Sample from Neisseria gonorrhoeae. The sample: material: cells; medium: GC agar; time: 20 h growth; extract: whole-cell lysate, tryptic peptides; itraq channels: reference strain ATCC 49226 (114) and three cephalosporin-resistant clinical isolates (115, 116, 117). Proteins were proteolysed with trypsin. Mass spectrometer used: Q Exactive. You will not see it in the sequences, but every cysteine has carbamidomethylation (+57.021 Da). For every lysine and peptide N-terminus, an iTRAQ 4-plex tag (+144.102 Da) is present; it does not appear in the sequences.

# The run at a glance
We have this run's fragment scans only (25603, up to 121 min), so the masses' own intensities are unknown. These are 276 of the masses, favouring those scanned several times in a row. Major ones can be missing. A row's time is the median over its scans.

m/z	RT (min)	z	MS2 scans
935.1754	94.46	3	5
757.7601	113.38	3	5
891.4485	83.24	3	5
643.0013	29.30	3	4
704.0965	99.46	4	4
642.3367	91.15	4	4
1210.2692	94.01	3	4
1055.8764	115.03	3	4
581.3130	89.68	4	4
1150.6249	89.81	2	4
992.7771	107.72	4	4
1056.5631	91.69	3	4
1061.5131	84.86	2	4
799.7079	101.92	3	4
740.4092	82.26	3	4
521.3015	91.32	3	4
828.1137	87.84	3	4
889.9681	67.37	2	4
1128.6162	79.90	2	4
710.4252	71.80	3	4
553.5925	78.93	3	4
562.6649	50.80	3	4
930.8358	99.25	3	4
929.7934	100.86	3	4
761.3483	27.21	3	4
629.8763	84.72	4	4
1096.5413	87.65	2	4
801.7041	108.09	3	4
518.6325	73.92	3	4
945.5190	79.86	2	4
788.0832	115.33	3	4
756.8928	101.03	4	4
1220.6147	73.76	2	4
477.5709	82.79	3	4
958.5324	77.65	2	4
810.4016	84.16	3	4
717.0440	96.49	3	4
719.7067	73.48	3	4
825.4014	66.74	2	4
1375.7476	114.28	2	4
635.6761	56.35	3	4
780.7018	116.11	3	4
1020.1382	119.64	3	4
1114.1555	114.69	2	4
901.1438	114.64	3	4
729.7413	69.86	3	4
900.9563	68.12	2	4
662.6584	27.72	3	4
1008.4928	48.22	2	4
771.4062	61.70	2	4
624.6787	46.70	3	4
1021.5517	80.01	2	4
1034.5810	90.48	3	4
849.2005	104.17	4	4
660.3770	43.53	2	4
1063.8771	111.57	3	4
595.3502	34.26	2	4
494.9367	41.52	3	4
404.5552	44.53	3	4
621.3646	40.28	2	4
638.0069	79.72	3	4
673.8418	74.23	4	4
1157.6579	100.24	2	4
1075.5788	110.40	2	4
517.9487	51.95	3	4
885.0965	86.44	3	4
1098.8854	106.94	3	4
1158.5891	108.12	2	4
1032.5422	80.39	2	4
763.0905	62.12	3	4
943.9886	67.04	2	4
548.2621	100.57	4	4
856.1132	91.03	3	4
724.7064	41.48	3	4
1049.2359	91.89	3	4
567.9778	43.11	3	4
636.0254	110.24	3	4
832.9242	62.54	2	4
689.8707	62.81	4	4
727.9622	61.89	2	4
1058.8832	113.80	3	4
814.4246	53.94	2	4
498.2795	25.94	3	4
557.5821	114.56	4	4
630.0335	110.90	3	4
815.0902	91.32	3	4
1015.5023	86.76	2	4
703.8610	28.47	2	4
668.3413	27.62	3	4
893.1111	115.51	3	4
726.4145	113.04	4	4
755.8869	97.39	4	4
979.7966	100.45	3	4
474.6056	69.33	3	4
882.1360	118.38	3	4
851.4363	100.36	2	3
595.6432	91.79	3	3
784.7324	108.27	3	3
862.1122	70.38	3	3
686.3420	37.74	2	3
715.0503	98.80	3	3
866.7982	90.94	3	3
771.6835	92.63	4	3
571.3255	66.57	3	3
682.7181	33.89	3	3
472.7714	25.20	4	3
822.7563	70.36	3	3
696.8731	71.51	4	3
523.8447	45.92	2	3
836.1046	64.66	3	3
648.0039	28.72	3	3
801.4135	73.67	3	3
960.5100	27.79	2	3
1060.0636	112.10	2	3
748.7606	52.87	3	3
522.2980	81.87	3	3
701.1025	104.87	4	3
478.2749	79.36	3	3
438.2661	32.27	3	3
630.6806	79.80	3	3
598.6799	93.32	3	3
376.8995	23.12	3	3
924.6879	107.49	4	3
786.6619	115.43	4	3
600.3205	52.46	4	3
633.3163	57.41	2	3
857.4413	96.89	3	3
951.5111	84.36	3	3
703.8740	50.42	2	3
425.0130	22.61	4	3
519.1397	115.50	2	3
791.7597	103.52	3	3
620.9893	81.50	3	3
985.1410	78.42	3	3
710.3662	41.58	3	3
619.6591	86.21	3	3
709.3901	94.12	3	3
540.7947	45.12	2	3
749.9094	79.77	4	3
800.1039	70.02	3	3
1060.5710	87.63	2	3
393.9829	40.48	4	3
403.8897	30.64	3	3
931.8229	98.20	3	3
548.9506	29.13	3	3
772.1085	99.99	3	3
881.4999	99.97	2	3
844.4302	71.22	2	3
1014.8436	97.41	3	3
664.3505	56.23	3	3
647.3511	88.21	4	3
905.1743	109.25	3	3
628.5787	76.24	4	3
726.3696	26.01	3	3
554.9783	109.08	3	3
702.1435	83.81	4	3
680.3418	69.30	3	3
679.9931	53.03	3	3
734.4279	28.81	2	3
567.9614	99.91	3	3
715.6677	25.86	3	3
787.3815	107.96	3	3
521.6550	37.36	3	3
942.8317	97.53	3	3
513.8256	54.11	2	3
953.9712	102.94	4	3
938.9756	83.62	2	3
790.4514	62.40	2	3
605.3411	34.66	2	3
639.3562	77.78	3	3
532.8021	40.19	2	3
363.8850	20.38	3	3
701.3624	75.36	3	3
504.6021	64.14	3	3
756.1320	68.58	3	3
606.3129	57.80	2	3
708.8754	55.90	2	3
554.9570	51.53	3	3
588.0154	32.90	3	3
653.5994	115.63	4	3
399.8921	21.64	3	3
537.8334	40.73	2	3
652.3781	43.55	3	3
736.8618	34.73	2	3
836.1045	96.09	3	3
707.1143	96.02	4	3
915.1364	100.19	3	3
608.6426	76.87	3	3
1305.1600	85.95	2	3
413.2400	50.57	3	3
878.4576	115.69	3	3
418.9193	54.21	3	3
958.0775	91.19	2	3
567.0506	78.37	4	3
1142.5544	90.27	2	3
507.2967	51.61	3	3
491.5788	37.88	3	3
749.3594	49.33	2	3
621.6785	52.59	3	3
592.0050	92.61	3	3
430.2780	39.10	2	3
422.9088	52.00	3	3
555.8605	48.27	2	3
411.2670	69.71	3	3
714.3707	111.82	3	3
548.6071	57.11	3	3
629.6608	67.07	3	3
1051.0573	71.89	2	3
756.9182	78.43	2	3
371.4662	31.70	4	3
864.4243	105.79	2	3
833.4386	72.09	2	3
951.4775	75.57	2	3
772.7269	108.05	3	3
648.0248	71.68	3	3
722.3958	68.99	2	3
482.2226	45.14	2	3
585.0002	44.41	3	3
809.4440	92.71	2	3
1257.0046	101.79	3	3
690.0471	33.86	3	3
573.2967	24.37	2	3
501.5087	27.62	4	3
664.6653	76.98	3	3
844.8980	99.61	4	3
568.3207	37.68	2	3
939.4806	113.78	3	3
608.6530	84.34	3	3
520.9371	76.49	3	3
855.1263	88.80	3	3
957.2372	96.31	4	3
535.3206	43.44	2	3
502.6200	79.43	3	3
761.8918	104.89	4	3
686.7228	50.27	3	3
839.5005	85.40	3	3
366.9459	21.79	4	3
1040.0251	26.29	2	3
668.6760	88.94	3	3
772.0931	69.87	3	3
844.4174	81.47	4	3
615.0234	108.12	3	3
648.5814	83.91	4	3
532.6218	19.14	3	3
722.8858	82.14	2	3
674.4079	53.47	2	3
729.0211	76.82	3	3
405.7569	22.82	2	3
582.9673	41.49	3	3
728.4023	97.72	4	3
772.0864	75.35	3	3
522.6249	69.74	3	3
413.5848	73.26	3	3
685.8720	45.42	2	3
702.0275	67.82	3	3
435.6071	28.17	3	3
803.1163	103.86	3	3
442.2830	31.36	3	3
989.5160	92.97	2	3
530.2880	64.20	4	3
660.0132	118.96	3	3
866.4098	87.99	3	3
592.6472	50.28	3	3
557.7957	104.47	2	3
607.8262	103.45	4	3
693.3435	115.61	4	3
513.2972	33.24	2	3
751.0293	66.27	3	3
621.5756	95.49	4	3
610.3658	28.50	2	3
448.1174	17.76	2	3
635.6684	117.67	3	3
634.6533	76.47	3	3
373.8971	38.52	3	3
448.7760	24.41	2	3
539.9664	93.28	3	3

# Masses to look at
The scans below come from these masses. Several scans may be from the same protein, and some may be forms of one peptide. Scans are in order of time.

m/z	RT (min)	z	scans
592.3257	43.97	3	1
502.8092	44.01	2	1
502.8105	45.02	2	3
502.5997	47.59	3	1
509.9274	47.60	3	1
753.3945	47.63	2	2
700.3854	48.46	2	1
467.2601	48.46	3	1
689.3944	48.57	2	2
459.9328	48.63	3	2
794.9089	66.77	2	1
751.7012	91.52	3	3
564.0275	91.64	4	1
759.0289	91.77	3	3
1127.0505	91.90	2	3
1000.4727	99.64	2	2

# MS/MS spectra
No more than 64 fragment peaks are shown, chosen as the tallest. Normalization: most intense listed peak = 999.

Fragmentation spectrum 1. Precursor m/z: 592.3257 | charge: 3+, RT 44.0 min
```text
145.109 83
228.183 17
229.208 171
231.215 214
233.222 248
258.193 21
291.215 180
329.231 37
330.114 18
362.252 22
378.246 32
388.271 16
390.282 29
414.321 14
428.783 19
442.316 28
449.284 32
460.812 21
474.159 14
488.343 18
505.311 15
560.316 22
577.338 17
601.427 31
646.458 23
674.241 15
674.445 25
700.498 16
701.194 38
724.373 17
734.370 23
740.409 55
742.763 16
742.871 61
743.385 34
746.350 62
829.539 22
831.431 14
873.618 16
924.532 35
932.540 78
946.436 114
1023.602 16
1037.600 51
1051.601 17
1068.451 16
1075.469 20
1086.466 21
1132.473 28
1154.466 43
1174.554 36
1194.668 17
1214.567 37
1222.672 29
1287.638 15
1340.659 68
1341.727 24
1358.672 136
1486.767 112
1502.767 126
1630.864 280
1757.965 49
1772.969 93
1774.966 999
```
Candidate peptides: unidentified

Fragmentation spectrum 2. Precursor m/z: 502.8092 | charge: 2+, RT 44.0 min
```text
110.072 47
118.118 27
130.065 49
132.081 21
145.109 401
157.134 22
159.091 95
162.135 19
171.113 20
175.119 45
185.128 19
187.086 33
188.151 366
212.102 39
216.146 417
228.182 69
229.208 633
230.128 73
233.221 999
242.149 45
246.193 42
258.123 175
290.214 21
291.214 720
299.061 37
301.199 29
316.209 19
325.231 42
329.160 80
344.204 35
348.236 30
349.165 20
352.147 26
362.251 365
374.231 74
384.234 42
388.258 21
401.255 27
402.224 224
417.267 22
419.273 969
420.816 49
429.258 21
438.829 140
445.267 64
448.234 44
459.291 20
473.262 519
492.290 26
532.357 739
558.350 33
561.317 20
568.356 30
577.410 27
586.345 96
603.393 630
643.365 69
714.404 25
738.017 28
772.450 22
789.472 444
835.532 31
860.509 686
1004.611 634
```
Candidate peptides:
  AWALGAK 99%
Protein: Alpha-hydroxy-acid oxidizing protein (lldA, A0A1D3FAU6)
Explained peaks:
- whole tag, 145.109
- int. AL-CO, 157.134
- imm. W, 159.091
- int. LG, 171.113
- int. AL, 185.128
- a1, 188.151
- b1, 216.146
- int. WA-CO, 230.128
- int. ALG, 242.149
- int. WA, 258.123
- y1, 291.214
- y2, 362.251
- a2, 374.231
- b2, 402.224
- y3, 419.273
- a3, 445.267
- b3, 473.262
- y4, 532.357
- a4, 558.350
- b4, 586.345
- y5, 603.393
- b5, 643.365
- b6, 714.404
- y6-NH3, 772.450
- y6, 789.472
- precursor, 1004.611

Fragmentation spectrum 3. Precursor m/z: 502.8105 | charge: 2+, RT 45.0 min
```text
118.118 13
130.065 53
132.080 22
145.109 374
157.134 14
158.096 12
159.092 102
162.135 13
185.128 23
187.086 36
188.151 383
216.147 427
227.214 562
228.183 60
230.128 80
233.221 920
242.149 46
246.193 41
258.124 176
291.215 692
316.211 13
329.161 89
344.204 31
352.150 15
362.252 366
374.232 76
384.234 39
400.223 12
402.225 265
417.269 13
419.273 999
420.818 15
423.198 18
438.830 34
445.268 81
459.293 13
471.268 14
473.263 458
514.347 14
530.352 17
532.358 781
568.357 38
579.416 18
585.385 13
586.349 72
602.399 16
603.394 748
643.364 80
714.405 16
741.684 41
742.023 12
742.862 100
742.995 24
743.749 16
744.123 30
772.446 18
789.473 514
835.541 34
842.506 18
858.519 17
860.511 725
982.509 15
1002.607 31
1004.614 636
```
The same precursor as scan 2. The peaks in common include scan 2's b5, b6, y1, y2, y3, y4, y5 and y6.
Candidate peptides:
  AWALGAK 99%
Protein: Alpha-hydroxy-acid oxidizing protein (lldA, A0A1D3FAU6)
Explained peaks:
- whole tag, 145.109
- int. AL-CO, 157.134
- imm. W, 159.092
- int. AL, 185.128
- a1, 188.151
- b1, 216.147
- int. WA-CO, 230.128
- int. ALG, 242.149
- int. WA, 258.124
- y1, 291.215
- y2, 362.252
- a2, 374.232
- b2, 402.225
- y3, 419.273
- a3, 445.268
- b3, 473.263
- y4-H2O, 514.347
- y4, 532.358
- b4, 586.349
- y5, 603.394
- b5, 643.364
- b6, 714.405
- y6-NH3, 772.446
- y6, 789.473
- precursor, 1004.614

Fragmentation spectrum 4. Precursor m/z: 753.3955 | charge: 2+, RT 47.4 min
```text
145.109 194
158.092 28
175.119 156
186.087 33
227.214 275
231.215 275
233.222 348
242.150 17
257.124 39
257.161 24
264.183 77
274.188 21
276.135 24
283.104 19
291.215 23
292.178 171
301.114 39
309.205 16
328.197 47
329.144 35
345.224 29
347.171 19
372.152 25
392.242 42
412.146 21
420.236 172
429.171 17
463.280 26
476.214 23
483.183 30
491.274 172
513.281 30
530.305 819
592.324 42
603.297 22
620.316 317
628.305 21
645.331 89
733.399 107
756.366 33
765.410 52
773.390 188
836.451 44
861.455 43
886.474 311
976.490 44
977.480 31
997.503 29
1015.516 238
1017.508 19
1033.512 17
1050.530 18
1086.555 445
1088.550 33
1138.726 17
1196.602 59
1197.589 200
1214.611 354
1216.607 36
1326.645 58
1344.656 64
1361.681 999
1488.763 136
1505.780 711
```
Candidate peptides:
  FQAEIQDGQAVR 99%
Protein: Probable nicotinate-nucleotide pyrophosphorylase [carboxylating] (nadC, A0AB74ESJ6)
Explained peaks:
- whole tag, 145.109
- y1-NH3, 158.092
- y1, 175.119
- int. GQ, 186.087
- int. IQ, 242.150
- int. GQA, 257.124
- y2-NH3, 257.161
- a1, 264.183
- y2, 274.188
- b1, 292.178
- int. QDG, 301.114
- y3-NH3, 328.197
- int. QAE, 329.144
- y3, 345.224
- int. DGQA, 372.152
- a2, 392.242
- b2, 420.236
- int. QDGQ, 429.171
- a3, 463.280
- b3, 491.274
- y5-NH3, 513.281
- y5, 530.305
- a4, 592.324
- b4, 620.316
- y6-NH3, 628.305
- y6, 645.331
- b5, 733.399
- y7-NH3, 756.366
- y7, 773.390
- b6, 861.455
- y8, 886.474
- b7, 976.490
- y9-H2O, 997.503
- y9, 1015.516
- b8, 1033.512
- y10, 1086.555
- y11-H2O, 1196.602
- y11-NH3, 1197.589
- y11, 1214.611
- precursor, 1505.780

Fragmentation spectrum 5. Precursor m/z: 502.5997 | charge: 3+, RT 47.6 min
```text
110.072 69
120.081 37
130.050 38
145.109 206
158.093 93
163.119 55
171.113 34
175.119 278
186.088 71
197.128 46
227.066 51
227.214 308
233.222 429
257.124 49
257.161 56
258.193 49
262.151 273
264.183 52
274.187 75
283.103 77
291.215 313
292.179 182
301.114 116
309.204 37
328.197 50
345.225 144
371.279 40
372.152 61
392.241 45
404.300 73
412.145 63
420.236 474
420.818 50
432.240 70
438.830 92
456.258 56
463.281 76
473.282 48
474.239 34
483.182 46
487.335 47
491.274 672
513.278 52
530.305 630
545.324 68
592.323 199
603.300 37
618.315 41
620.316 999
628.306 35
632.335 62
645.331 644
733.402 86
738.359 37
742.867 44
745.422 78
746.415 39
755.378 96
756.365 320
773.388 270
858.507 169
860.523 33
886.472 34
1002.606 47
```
Same neutral mass as scan 4, in a different charge state and at about the same time. The peaks in common include that scan's b5, y1, y2, y3, y5, y6, y7 and y8.
Candidate peptides:
  FQAEIQDGQAVR 99%
Protein: Probable nicotinate-nucleotide pyrophosphorylase [carboxylating] (nadC, A0AB74ESJ6)
Explained peaks:
- imm. F, 120.081
- whole tag, 145.109
- y1-NH3, 158.093
- int. AV, 171.113
- y1, 175.119
- int. GQ, 186.088
- int. GQA, 257.124
- y2-NH3, 257.161
- a1, 264.183
- y2, 274.187
- b1, 292.179
- int. QDG, 301.114
- y3-NH3, 328.197
- y3, 345.225
- int. DGQA, 372.152
- a2, 392.241
- b2, 420.236
- y4-NH3, 456.258
- a3, 463.281
- y4, 473.282
- b3, 491.274
- y5-NH3, 513.278
- y5, 530.305
- a4, 592.323
- b4, 620.316
- y6-NH3, 628.306
- y6, 645.331
- b5, 733.402
- y7-H2O, 755.378
- y7-NH3, 756.365
- y7, 773.388
- y8, 886.472

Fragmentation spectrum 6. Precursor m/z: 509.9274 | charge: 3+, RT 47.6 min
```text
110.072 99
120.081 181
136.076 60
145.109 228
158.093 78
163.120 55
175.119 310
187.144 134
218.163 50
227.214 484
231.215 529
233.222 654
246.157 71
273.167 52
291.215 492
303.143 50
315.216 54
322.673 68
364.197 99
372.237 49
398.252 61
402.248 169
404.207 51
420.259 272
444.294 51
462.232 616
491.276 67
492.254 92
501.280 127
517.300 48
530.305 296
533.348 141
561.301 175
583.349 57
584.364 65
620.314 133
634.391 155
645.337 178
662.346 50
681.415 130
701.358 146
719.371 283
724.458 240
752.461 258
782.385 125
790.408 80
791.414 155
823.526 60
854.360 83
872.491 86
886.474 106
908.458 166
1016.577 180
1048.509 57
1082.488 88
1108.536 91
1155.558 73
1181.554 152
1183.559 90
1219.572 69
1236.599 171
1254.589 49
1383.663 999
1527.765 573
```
Compared with scan 5, the neutral mass is about 21.98 Da heavier. Shared peaks include that scan's b3, y1, y5, y6 and y8.
Candidate peptides:
  FQAEIQDGQAVR plus a sodium ion in place of a proton (+21.982 Da), site not determined 90%
Protein: Probable nicotinate-nucleotide pyrophosphorylase [carboxylating] (nadC, A0AB74ESJ6)
Explained peaks:
- imm. F, 120.081
- whole tag, 145.109
- y1-NH3, 158.093
- y1, 175.119
- b3, 491.276
- y5, 530.305
- y6, 645.337
- y8, 886.474
- y10, 1108.536
- a9, 1155.558
- b9, 1183.559
- y11-NH3, 1219.572
- y11, 1236.599
- b10, 1254.589
- precursor, 1527.765

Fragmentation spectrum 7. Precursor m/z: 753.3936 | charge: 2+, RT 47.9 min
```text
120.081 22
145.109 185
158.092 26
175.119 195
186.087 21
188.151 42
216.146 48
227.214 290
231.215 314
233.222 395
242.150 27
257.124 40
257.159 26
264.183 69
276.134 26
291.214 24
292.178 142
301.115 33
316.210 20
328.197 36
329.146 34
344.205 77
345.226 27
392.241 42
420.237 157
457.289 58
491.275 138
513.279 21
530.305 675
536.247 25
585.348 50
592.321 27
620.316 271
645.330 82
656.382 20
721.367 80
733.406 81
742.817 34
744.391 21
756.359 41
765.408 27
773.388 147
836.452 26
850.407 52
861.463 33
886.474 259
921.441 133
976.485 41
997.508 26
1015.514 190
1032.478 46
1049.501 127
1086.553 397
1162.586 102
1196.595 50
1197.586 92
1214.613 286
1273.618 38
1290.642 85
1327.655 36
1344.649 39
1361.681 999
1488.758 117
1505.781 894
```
Same precursor as scan 4. Shared peaks include that scan's y3, y5, y6, y7, y8, y9, y10 and y11.
Candidate peptides:
  FQAEIQDGQAVR 99%
Protein: Probable nicotinate-nucleotide pyrophosphorylase [carboxylating] (nadC, A0AB74ESJ6)
Explained peaks:
- imm. F, 120.081
- whole tag, 145.109
- y1-NH3, 158.092
- y1, 175.119
- int. GQ, 186.087
- int. IQ, 242.150
- int. GQA, 257.124
- y2-NH3, 257.159
- a1, 264.183
- b1, 292.178
- int. QDG, 301.115
- y3-NH3, 328.197
- int. QAE, 329.146
- y3, 345.226
- a2, 392.241
- b2, 420.237
- b3, 491.275
- y5-NH3, 513.279
- y5, 530.305
- a4, 592.321
- b4, 620.316
- y6, 645.330
- b5, 733.406
- precursor-H2O^2+, 744.391
- y7-NH3, 756.359
- y7, 773.388
- b6, 861.463
- y8, 886.474
- b7, 976.485
- y9-H2O, 997.508
- y9, 1015.514
- y10, 1086.553
- y11-H2O, 1196.595
- y11-NH3, 1197.586
- y11, 1214.613
- precursor, 1505.781

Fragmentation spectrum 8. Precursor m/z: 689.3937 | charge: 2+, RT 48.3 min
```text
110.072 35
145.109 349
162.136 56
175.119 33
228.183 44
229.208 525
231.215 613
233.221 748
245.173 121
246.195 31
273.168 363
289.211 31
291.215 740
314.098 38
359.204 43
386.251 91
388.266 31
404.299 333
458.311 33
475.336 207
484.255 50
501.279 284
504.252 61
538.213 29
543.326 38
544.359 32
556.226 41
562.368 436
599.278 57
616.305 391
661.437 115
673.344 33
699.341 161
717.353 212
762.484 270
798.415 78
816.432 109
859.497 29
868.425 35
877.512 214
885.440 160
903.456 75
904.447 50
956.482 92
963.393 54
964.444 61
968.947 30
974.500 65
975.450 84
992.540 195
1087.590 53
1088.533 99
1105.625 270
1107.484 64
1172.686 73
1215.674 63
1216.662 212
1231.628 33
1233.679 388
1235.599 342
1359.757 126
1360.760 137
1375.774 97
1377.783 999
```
Candidate peptides:
  QLDDTVSAIK 99%
Protein: Alpha-hydroxy-acid oxidizing protein (lldA, A0A1D3FAU6)
Explained peaks:
- whole tag, 145.109
- a1, 245.173
- b1, 273.168
- y1, 291.215
- b2, 386.251
- y2, 404.299
- y3-NH3, 458.311
- y3, 475.336
- b3-NH3, 484.255
- b3, 501.279
- y4-H2O, 544.359
- y4, 562.368
- b4-NH3, 599.278
- b4, 616.305
- y5, 661.437
- b5-H2O, 699.341
- b5, 717.353
- y6, 762.484
- b6-H2O, 798.415
- y7-H2O, 859.497
- y7, 877.512
- b7-H2O, 885.440
- b7, 903.456
- b8-H2O, 956.482
- b8, 974.500
- y8, 992.540
- y9, 1105.625
- precursor, 1377.783

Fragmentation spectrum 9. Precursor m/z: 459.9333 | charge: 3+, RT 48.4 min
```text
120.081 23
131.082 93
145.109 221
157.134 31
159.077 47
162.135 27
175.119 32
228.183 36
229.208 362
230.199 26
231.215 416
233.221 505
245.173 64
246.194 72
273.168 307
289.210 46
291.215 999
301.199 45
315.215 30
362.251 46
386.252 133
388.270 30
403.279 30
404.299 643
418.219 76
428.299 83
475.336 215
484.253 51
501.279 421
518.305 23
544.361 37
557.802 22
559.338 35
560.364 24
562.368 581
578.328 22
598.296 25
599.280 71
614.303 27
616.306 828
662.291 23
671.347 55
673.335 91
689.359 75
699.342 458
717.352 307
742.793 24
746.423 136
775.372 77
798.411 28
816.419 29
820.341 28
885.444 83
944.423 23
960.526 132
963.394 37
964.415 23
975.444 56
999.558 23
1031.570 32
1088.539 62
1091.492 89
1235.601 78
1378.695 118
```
The same neutral mass as scan 8, at another charge and at about the same time. Shared peaks include that scan's b2, b3, b4, b5, y1, y2, y3 and y4.
Candidate peptides:
  QLDDTVSAIK 99%
Protein: Alpha-hydroxy-acid oxidizing protein (lldA, A0A1D3FAU6)
Explained peaks:
- int. SA-CO, 131.082
- whole tag, 145.109
- int. SA, 159.077
- a1, 245.173
- b1, 273.168
- y1, 291.215
- b2, 386.252
- y2, 404.299
- y3, 475.336
- b3-NH3, 484.253
- b3, 501.279
- y4-H2O, 544.361
- y4, 562.368
- b4-H2O, 598.296
- b4-NH3, 599.280
- b4, 616.306
- a5, 689.359
- b5-H2O, 699.342
- b5, 717.352
- b6-H2O, 798.411
- b6, 816.419
- b7-H2O, 885.444

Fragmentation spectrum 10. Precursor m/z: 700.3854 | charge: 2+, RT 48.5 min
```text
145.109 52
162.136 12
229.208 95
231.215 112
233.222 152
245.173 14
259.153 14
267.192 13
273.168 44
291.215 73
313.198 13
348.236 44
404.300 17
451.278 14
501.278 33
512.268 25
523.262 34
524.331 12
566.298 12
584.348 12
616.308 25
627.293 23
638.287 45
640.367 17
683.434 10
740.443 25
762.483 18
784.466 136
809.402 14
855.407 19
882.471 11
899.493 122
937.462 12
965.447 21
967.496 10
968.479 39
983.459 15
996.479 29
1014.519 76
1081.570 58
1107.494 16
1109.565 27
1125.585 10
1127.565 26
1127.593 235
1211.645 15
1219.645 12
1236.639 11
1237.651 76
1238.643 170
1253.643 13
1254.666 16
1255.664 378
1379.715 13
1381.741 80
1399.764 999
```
Relative to scan 9, the neutral mass is about 21.98 Da heavier. Recurring here: scan 9's b1, b3, y1 and y2. Shifted by that mass: scan 9's b4 to 638.287.
Candidate peptides:
  QLDDTVSAIK with a sodium ion in place of a proton (+21.982 Da); the site is not settled 90%
Protein: Alpha-hydroxy-acid oxidizing protein (lldA, A0A1D3FAU6)
Explained peaks:
- whole tag, 145.109
- a1, 245.173
- b1, 273.168
- y1, 291.215
- y2, 404.300
- b3, 501.278
- b4, 638.287
- y6, 762.483
- y7-NH3, 882.471
- y7, 899.493
- a8, 968.479
- b8, 996.479
- y8, 1014.519
- b9, 1109.565
- y9, 1127.593
- precursor, 1399.764

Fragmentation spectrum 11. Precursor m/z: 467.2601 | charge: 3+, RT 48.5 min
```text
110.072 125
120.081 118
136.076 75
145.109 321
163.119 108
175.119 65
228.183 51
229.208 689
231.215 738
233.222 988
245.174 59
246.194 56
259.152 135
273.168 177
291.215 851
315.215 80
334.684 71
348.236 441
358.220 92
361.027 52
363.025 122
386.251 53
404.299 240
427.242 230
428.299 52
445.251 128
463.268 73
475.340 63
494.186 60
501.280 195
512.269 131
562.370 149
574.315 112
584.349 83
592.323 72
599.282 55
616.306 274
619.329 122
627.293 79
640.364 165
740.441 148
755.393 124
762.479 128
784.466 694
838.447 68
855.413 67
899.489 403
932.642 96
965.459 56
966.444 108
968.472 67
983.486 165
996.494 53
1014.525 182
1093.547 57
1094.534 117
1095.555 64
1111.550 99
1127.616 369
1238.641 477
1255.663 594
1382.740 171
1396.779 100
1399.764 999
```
Same neutral mass as scan 10, in a different charge state and at about the same time. The peaks in common include scan 10's b1, b3, y1, y2, y6, y7, y8 and y9.
Candidate peptides:
  QLDDTVSAIK with a sodium ion in place of a proton (+21.982 Da) (unlocalised) 90%
Protein: Alpha-hydroxy-acid oxidizing protein (lldA, A0A1D3FAU6)
Explained peaks:
- whole tag, 145.109
- a1, 245.174
- b1, 273.168
- y1, 291.215
- b2, 386.251
- y2, 404.299
- y3, 475.340
- b3, 501.280
- y4, 562.370
- y6, 762.479
- y7, 899.489
- y8-H2O, 996.494
- y8, 1014.525
- y9, 1127.616
- precursor, 1399.764

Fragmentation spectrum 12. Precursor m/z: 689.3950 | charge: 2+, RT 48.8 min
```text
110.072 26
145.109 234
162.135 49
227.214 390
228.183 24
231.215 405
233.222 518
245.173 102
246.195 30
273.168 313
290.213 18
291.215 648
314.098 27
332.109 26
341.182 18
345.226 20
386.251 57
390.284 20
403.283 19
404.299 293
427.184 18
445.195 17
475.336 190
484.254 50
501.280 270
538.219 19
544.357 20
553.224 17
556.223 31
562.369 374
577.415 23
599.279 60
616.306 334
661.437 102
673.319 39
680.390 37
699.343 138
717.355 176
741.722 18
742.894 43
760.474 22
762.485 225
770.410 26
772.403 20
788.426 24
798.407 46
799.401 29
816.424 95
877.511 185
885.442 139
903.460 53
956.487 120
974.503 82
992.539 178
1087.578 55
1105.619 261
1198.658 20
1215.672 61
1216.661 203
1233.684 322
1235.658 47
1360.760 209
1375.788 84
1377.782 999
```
The same precursor as scan 8. The peaks in common include scan 8's y2, y3, y4, y5, y6, y7, y8 and y9.
Candidate peptides:
  QLDDTVSAIK 99%
Protein: Alpha-hydroxy-acid oxidizing protein (lldA, A0A1D3FAU6)
Explained peaks:
- whole tag, 145.109
- a1, 245.173
- b1, 273.168
- y1, 291.215
- int. DDT-H2O, 314.098
- int. DDT, 332.109
- b2, 386.251
- y2, 404.299
- int. LDDT, 445.195
- y3, 475.336
- b3-NH3, 484.254
- b3, 501.280
- y4-H2O, 544.357
- y4, 562.369
- b4-NH3, 599.279
- b4, 616.306
- y5, 661.437
- precursor-H2O^2+, 680.390
- b5-H2O, 699.343
- b5, 717.355
- y6, 762.485
- a6, 788.426
- b6-H2O, 798.407
- b6-NH3, 799.401
- b6, 816.424
- y7, 877.511
- b7-H2O, 885.442
- b7, 903.460
- b8-H2O, 956.487
- y8, 992.539
- b9, 1087.578
- y9, 1105.619
- precursor, 1377.782

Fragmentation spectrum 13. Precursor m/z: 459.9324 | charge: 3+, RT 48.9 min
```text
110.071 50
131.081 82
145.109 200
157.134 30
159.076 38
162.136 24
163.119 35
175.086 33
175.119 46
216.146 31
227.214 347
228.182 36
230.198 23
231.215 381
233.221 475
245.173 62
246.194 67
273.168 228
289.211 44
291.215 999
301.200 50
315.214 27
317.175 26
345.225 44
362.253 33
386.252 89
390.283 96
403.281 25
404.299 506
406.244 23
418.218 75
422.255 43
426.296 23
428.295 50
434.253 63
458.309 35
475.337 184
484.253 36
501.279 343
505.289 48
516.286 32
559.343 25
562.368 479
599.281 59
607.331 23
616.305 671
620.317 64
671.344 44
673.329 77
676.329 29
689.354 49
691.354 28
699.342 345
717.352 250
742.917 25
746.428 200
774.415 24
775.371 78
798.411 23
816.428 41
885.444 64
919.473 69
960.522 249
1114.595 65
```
Same neutral mass as scan 12, in a different charge state and at about the same time. Shared peaks include that scan's b3, b4, b5, b6, y1, y2, y3 and y4.
Candidate peptides:
  QLDDTVSAIK 99%
Protein: Alpha-hydroxy-acid oxidizing protein (lldA, A0A1D3FAU6)
Explained peaks:
- int. SA-CO, 131.081
- whole tag, 145.109
- int. SA, 159.076
- a1, 245.173
- b1, 273.168
- y1, 291.215
- b2, 386.252
- y2, 404.299
- y3-NH3, 458.309
- y3, 475.337
- b3-NH3, 484.253
- b3, 501.279
- y4, 562.368
- b4-NH3, 599.281
- b4, 616.305
- a5, 689.354
- b5-H2O, 699.342
- b5, 717.352
- b6-H2O, 798.411
- b6, 816.428
- b7-H2O, 885.444

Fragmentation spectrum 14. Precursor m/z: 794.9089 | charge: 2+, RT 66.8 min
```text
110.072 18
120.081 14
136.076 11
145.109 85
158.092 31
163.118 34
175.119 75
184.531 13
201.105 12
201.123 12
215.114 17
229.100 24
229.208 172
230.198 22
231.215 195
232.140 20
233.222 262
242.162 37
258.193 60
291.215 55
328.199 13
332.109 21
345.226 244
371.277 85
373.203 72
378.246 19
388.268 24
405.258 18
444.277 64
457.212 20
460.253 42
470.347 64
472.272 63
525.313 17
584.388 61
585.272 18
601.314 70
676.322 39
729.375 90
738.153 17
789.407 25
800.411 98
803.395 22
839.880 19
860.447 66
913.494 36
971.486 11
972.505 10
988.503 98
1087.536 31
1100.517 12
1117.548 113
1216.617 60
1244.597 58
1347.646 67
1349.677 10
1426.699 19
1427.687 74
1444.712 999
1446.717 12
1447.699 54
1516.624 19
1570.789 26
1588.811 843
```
Candidate peptides:
  PMVEQALSEDLGR 99%
Protein: Probable nicotinate-nucleotide pyrophosphorylase [carboxylating] (nadC, A0AB74ESJ6)
Explained peaks:
- whole tag, 145.109
- y1-NH3, 158.092
- y1, 175.119
- y2-NH3, 215.114
- y2, 232.140
- b1, 242.162
- y3-NH3, 328.199
- int. SED, 332.109
- y3, 345.226
- b2, 373.203
- a3, 444.277
- y4, 460.253
- b3, 472.272
- b4, 601.314
- y6, 676.322
- b5, 729.375
- y7, 789.407
- b6, 800.411
- y8, 860.447
- b7, 913.494
- y9-NH3, 971.486
- y9, 988.503
- y10-NH3, 1100.517
- y10, 1117.548
- y11, 1216.617
- b10, 1244.597
- y12, 1347.646
- precursor, 1588.811

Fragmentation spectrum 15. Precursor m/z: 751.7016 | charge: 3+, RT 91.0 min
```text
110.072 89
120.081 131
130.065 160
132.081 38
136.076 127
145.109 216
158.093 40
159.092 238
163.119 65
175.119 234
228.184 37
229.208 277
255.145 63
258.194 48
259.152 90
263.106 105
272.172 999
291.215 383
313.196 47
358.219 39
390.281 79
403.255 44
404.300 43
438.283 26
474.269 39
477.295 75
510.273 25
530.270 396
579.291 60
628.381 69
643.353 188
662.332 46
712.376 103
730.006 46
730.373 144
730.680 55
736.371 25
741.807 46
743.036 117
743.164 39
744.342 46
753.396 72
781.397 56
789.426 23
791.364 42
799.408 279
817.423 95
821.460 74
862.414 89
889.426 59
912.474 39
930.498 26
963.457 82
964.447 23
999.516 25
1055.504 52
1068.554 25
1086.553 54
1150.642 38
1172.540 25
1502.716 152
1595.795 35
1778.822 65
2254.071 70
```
Candidate peptides:
  NVGDLSSLSSWTAEQFDPR 99%
Protein: Alpha-hydroxy-acid oxidizing protein (lldA, A0A1D3FAU6)
Explained peaks:
- imm. F, 120.081
- whole tag, 145.109
- y1-NH3, 158.093
- imm. W, 159.092
- y1, 175.119
- y2-NH3, 255.145
- b1, 259.152
- y2, 272.172
- b2, 358.219
- b4, 530.270
- b5, 643.353
- y5, 662.332
- b6-H2O, 712.376
- b6, 730.373
- a7, 789.426
- y6, 791.364
- b7-H2O, 799.408
- b7, 817.423
- y7, 862.414
- b8-H2O, 912.474
- b8, 930.498
- y8, 963.457
- b9-H2O, 999.516
- b10-H2O, 1086.553

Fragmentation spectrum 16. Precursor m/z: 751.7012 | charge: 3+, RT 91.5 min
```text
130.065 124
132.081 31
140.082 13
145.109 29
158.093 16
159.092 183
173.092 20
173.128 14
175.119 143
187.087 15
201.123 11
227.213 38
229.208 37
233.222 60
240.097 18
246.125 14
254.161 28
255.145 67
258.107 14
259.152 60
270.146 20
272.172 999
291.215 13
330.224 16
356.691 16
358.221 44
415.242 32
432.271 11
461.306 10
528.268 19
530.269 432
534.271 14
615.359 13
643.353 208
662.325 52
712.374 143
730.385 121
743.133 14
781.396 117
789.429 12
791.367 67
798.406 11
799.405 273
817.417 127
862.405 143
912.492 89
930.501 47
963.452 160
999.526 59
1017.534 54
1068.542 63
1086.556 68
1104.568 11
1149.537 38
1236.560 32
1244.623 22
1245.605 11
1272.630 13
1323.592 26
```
Same precursor as scan 15. The peaks in common include scan 15's b7, b8, y1, y2, y5, y6, y7 and y8.
Candidate peptides:
  NVGDLSSLSSWTAEQFDPR 99%
Protein: Alpha-hydroxy-acid oxidizing protein (lldA, A0A1D3FAU6)
Explained peaks:
- whole tag, 145.109
- y1-NH3, 158.093
- imm. W, 159.092
- int. TA, 173.092
- int. LS-CO, 173.128
- y1, 175.119
- int. LS, 201.123
- int. EQ-H2O, 240.097
- y2-H2O, 254.161
- y2-NH3, 255.145
- int. EQ, 258.107
- b1, 259.152
- y2, 272.172
- a2, 330.224
- b2, 358.221
- b3, 415.242
- b4, 530.269
- y4, 534.271
- a5, 615.359
- b5, 643.353
- y5, 662.325
- b6-H2O, 712.374
- b6, 730.385
- y6, 791.367
- b7-H2O, 799.405
- b7, 817.417
- y7, 862.405
- b8-H2O, 912.492
- b8, 930.501
- y8, 963.452
- b9-H2O, 999.526
- b9, 1017.534
- b10-H2O, 1086.556
- b10, 1104.568
- y9, 1149.537
- y10, 1236.560
- b11-H2O, 1272.630
- y11, 1323.592

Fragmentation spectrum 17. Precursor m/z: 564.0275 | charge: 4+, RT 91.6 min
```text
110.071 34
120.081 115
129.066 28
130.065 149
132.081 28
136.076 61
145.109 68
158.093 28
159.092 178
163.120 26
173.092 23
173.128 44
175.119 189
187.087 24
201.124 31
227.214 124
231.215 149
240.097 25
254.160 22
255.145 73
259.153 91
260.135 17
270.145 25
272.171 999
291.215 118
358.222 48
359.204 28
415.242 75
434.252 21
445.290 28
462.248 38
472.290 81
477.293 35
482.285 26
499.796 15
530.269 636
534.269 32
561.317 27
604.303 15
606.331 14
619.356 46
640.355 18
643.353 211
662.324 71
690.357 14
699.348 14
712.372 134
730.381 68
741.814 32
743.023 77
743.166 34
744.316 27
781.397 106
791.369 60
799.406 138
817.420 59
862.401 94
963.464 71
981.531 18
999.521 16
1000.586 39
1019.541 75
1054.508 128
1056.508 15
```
The same neutral mass as scan 16, in a different charge state and at about the same time. Recurring here: that scan's b7, y1, y2, y4, y5, y6, y7 and y8.
Candidate peptides:
  NVGDLSSLSSWTAEQFDPR 99%
Protein: Alpha-hydroxy-acid oxidizing protein (lldA, A0A1D3FAU6)
Explained peaks:
- imm. F, 120.081
- whole tag, 145.109
- y1-NH3, 158.093
- imm. W, 159.092
- int. TA, 173.092
- int. LS-CO, 173.128
- y1, 175.119
- int. LS, 201.124
- y2-H2O, 254.160
- y2-NH3, 255.145
- b1, 259.153
- y2, 272.171
- b2, 358.222
- b3, 415.242
- b4, 530.269
- y4, 534.269
- b5, 643.353
- y5, 662.324
- b6-H2O, 712.372
- b6, 730.381
- y6, 791.369
- b7-H2O, 799.406
- b7, 817.420
- y7, 862.401
- y8, 963.464
- b9-H2O, 999.521

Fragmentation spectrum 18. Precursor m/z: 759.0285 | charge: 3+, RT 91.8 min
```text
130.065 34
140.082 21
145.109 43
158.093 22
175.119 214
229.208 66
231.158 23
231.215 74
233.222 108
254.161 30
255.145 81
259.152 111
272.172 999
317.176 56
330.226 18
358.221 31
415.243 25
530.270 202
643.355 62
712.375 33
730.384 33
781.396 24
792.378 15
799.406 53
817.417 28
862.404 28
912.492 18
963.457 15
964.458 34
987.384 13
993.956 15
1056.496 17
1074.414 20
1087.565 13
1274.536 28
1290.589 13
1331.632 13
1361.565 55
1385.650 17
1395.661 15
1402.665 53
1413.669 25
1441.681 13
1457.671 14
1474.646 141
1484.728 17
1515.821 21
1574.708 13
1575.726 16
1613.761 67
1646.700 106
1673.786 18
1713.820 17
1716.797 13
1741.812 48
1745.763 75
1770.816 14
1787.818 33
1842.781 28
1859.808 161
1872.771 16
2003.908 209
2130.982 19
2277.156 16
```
Candidate peptides: no confident match

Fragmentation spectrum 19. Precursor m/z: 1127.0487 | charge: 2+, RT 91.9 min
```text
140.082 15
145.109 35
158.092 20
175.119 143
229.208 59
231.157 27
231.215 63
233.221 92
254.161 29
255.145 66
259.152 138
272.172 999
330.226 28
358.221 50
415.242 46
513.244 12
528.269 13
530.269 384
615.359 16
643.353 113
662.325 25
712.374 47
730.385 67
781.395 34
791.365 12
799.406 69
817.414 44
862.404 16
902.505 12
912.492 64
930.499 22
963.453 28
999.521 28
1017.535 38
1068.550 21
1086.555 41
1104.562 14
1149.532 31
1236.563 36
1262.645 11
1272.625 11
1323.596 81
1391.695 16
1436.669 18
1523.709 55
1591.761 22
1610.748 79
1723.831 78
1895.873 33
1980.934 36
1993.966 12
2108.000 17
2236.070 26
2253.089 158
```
Same neutral mass as scan 15, in a different charge state. Shared peaks include that scan's b7, b8, y1, y2, y5, y6, y7 and y8.
Candidate peptides:
  NVGDLSSLSSWTAEQFDPR 99%
Protein: Alpha-hydroxy-acid oxidizing protein (lldA, A0A1D3FAU6)
Explained peaks:
- whole tag, 145.109
- y1-NH3, 158.092
- y1, 175.119
- a1, 231.157
- y2-H2O, 254.161
- y2-NH3, 255.145
- b1, 259.152
- y2, 272.172
- a2, 330.226
- b2, 358.221
- b3, 415.242
- b4-NH3, 513.244
- b4, 530.269
- a5, 615.359
- b5, 643.353
- y5, 662.325
- b6-H2O, 712.374
- b6, 730.385
- y6, 791.365
- b7-H2O, 799.406
- b7, 817.414
- y7, 862.404
- a8, 902.505
- b8-H2O, 912.492
- b8, 930.499
- y8, 963.453
- b9-H2O, 999.521
- b9, 1017.535
- b10-H2O, 1086.555
- b10, 1104.562
- y9, 1149.532
- y10, 1236.563
- b11-H2O, 1272.625
- y11, 1323.596
- b12, 1391.695
- y12, 1436.669
- y13, 1523.709
- b14, 1591.761
- y14, 1610.748
- y15, 1723.831
- y17, 1895.873
- precursor, 2253.089

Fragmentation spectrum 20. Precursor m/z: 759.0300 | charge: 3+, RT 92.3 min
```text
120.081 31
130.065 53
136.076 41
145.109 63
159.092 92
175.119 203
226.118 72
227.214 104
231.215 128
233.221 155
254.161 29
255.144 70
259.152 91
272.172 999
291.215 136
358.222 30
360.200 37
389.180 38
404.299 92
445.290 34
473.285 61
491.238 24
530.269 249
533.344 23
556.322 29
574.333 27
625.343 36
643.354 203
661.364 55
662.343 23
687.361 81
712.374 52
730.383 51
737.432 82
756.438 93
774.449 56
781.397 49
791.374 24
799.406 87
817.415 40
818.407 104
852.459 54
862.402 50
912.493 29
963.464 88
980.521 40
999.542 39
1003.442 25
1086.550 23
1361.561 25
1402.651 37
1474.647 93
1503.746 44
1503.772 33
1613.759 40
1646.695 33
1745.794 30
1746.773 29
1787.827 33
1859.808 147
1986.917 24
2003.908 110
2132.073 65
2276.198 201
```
Candidate peptides: unassigned

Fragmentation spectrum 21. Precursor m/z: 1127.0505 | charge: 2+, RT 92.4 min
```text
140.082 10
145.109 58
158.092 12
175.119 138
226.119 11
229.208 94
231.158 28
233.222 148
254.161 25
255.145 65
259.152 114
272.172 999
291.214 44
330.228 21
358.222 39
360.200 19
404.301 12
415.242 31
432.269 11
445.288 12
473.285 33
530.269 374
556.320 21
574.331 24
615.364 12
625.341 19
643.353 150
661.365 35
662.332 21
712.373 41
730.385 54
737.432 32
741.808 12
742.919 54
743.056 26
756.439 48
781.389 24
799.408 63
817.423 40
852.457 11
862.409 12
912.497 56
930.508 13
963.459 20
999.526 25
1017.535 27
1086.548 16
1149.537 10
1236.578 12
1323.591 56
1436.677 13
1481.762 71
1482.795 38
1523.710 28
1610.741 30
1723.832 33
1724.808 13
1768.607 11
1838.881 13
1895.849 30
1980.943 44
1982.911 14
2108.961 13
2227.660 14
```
The same neutral mass as scan 15, at another charge. Shared peaks include scan 15's b6, b7, b8, y1, y2, y5, y7 and y8.
Candidate peptides:
  NVGDLSSLSSWTAEQFDPR 99%
Protein: Alpha-hydroxy-acid oxidizing protein (lldA, A0A1D3FAU6)
Explained peaks:
- whole tag, 145.109
- y1-NH3, 158.092
- y1, 175.119
- a1, 231.158
- y2-H2O, 254.161
- y2-NH3, 255.145
- b1, 259.152
- y2, 272.172
- a2, 330.228
- b2, 358.222
- b3, 415.242
- b4, 530.269
- b5-H2O, 625.341
- b5, 643.353
- y5, 662.332
- b6-H2O, 712.373
- b6, 730.385
- b7-H2O, 799.408
- b7, 817.423
- y7, 862.409
- b8-H2O, 912.497
- b8, 930.508
- y8, 963.459
- b9-H2O, 999.526
- b9, 1017.535
- b10-H2O, 1086.548
- y9, 1149.537
- y10, 1236.578
- y11, 1323.591
- y12, 1436.677
- y13, 1523.710
- y14, 1610.741
- y15, 1723.832
- y16, 1838.881
- y17, 1895.849

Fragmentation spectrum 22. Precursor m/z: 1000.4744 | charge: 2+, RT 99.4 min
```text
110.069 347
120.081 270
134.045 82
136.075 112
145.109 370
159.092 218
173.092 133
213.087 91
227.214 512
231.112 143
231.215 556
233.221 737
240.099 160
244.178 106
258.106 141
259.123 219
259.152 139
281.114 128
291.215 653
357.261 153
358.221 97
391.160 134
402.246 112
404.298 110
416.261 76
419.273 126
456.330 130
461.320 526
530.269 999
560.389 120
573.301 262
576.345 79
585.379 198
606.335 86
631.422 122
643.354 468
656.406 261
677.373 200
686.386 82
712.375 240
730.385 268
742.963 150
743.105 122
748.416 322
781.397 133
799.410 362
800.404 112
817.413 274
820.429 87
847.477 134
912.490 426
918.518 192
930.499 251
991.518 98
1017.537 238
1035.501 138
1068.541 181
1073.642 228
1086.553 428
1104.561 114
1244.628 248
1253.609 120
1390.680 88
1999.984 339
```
Against scan 17, the neutral mass is about 253.15 Da lighter. Recurring here: scan 17's b1, b2, b4, b5, b6 and b7. Shifted by that mass: scan 17's y4 to 281.114 (y2 here).
Candidate peptides:
  NVGDLSSLSSWTAEQFD 99%
Protein: Alpha-hydroxy-acid oxidizing protein (lldA, A0A1D3FAU6)
Explained peaks:
- imm. F, 120.081
- y1, 134.045
- whole tag, 145.109
- imm. W, 159.092
- b1, 259.152
- y2, 281.114
- b2, 358.221
- y3-H2O, 391.160
- b4, 530.269
- b5, 643.354
- b6-H2O, 712.375
- b6, 730.385
- b7-H2O, 799.410
- b7, 817.413
- b8-H2O, 912.490
- b8, 930.499
- b9, 1017.537
- b10-H2O, 1086.553
- b10, 1104.561

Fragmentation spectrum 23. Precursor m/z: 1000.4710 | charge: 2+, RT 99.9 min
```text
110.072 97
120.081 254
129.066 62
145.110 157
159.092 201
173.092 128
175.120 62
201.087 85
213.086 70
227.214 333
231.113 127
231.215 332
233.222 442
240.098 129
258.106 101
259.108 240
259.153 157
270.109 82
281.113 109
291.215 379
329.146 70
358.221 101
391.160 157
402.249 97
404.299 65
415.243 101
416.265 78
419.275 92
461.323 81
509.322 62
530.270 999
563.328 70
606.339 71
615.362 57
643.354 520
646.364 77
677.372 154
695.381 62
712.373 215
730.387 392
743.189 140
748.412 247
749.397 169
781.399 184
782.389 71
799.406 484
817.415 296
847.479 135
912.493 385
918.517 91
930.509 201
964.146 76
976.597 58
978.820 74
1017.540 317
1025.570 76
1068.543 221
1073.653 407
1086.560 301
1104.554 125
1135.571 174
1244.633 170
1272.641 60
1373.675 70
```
Same precursor as scan 22. Shared peaks include scan 22's b2, b4, b5, b6, b7, b8, b9 and y2.
Candidate peptides:
  NVGDLSSLSSWTAEQFD 99%
Protein: Alpha-hydroxy-acid oxidizing protein (lldA, A0A1D3FAU6)
Explained peaks:
- imm. F, 120.081
- whole tag, 145.110
- imm. W, 159.092
- int. TA, 173.092
- int. AE, 201.087
- b1, 259.153
- y2, 281.113
- int. AEQ, 329.146
- b2, 358.221
- y3-H2O, 391.160
- b3, 415.243
- b4, 530.270
- a5, 615.362
- b5, 643.354
- b6-H2O, 712.373
- b6, 730.387
- b7-H2O, 799.406
- b7, 817.415
- b8-H2O, 912.493
- b8, 930.509
- b9, 1017.540
- b10-H2O, 1086.560
- b11-H2O, 1272.641
- b12-H2O, 1373.675

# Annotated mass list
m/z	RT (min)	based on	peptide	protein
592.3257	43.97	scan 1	unlabelled	-
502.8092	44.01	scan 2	AWALGAK	lldA
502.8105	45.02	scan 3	AWALGAK	lldA
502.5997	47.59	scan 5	FQAEIQDGQAVR	nadC
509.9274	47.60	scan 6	FQAEIQDGQAVR, carrying a sodium ion in place of a proton (+21.982 Da) at an undetermined site	nadC
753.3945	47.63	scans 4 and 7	FQAEIQDGQAVR	nadC
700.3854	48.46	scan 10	QLDDTVSAIK + a sodium ion in place of a proton (+21.982 Da) (site open)	lldA
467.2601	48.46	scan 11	QLDDTVSAIK, carrying a sodium ion in place of a proton (+21.982 Da) at an undetermined site	lldA
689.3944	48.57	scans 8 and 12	QLDDTVSAIK	lldA
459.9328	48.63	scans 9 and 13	QLDDTVSAIK	lldA
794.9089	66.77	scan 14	PMVEQALSEDLGR	nadC
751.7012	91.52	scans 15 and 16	NVGDLSSLSSWTAEQFDPR	lldA
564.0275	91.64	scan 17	NVGDLSSLSSWTAEQFDPR	lldA
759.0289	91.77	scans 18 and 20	unlabelled	-
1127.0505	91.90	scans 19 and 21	NVGDLSSLSSWTAEQFDPR	lldA
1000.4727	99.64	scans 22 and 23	NVGDLSSLSSWTAEQFD	lldA

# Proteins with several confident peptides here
- Scans 2, 3, 8, 9, 10, 11, 12, 13, 15, 16, 17, 19, 21, 22 and 23: 4 peptides of Alpha-hydroxy-acid oxidizing protein (lldA, A0A1D3FAU6). These scans cover residues 218-236, 284-293 and 323-329 of its 390 residues.
- Scans 4, 5, 6, 7 and 14: 2 peptides of Probable nicotinate-nucleotide pyrophosphorylase [carboxylating] (nadC, A0AB74ESJ6). These scans cover residues 17-29 and 76-87 of its 293 residues.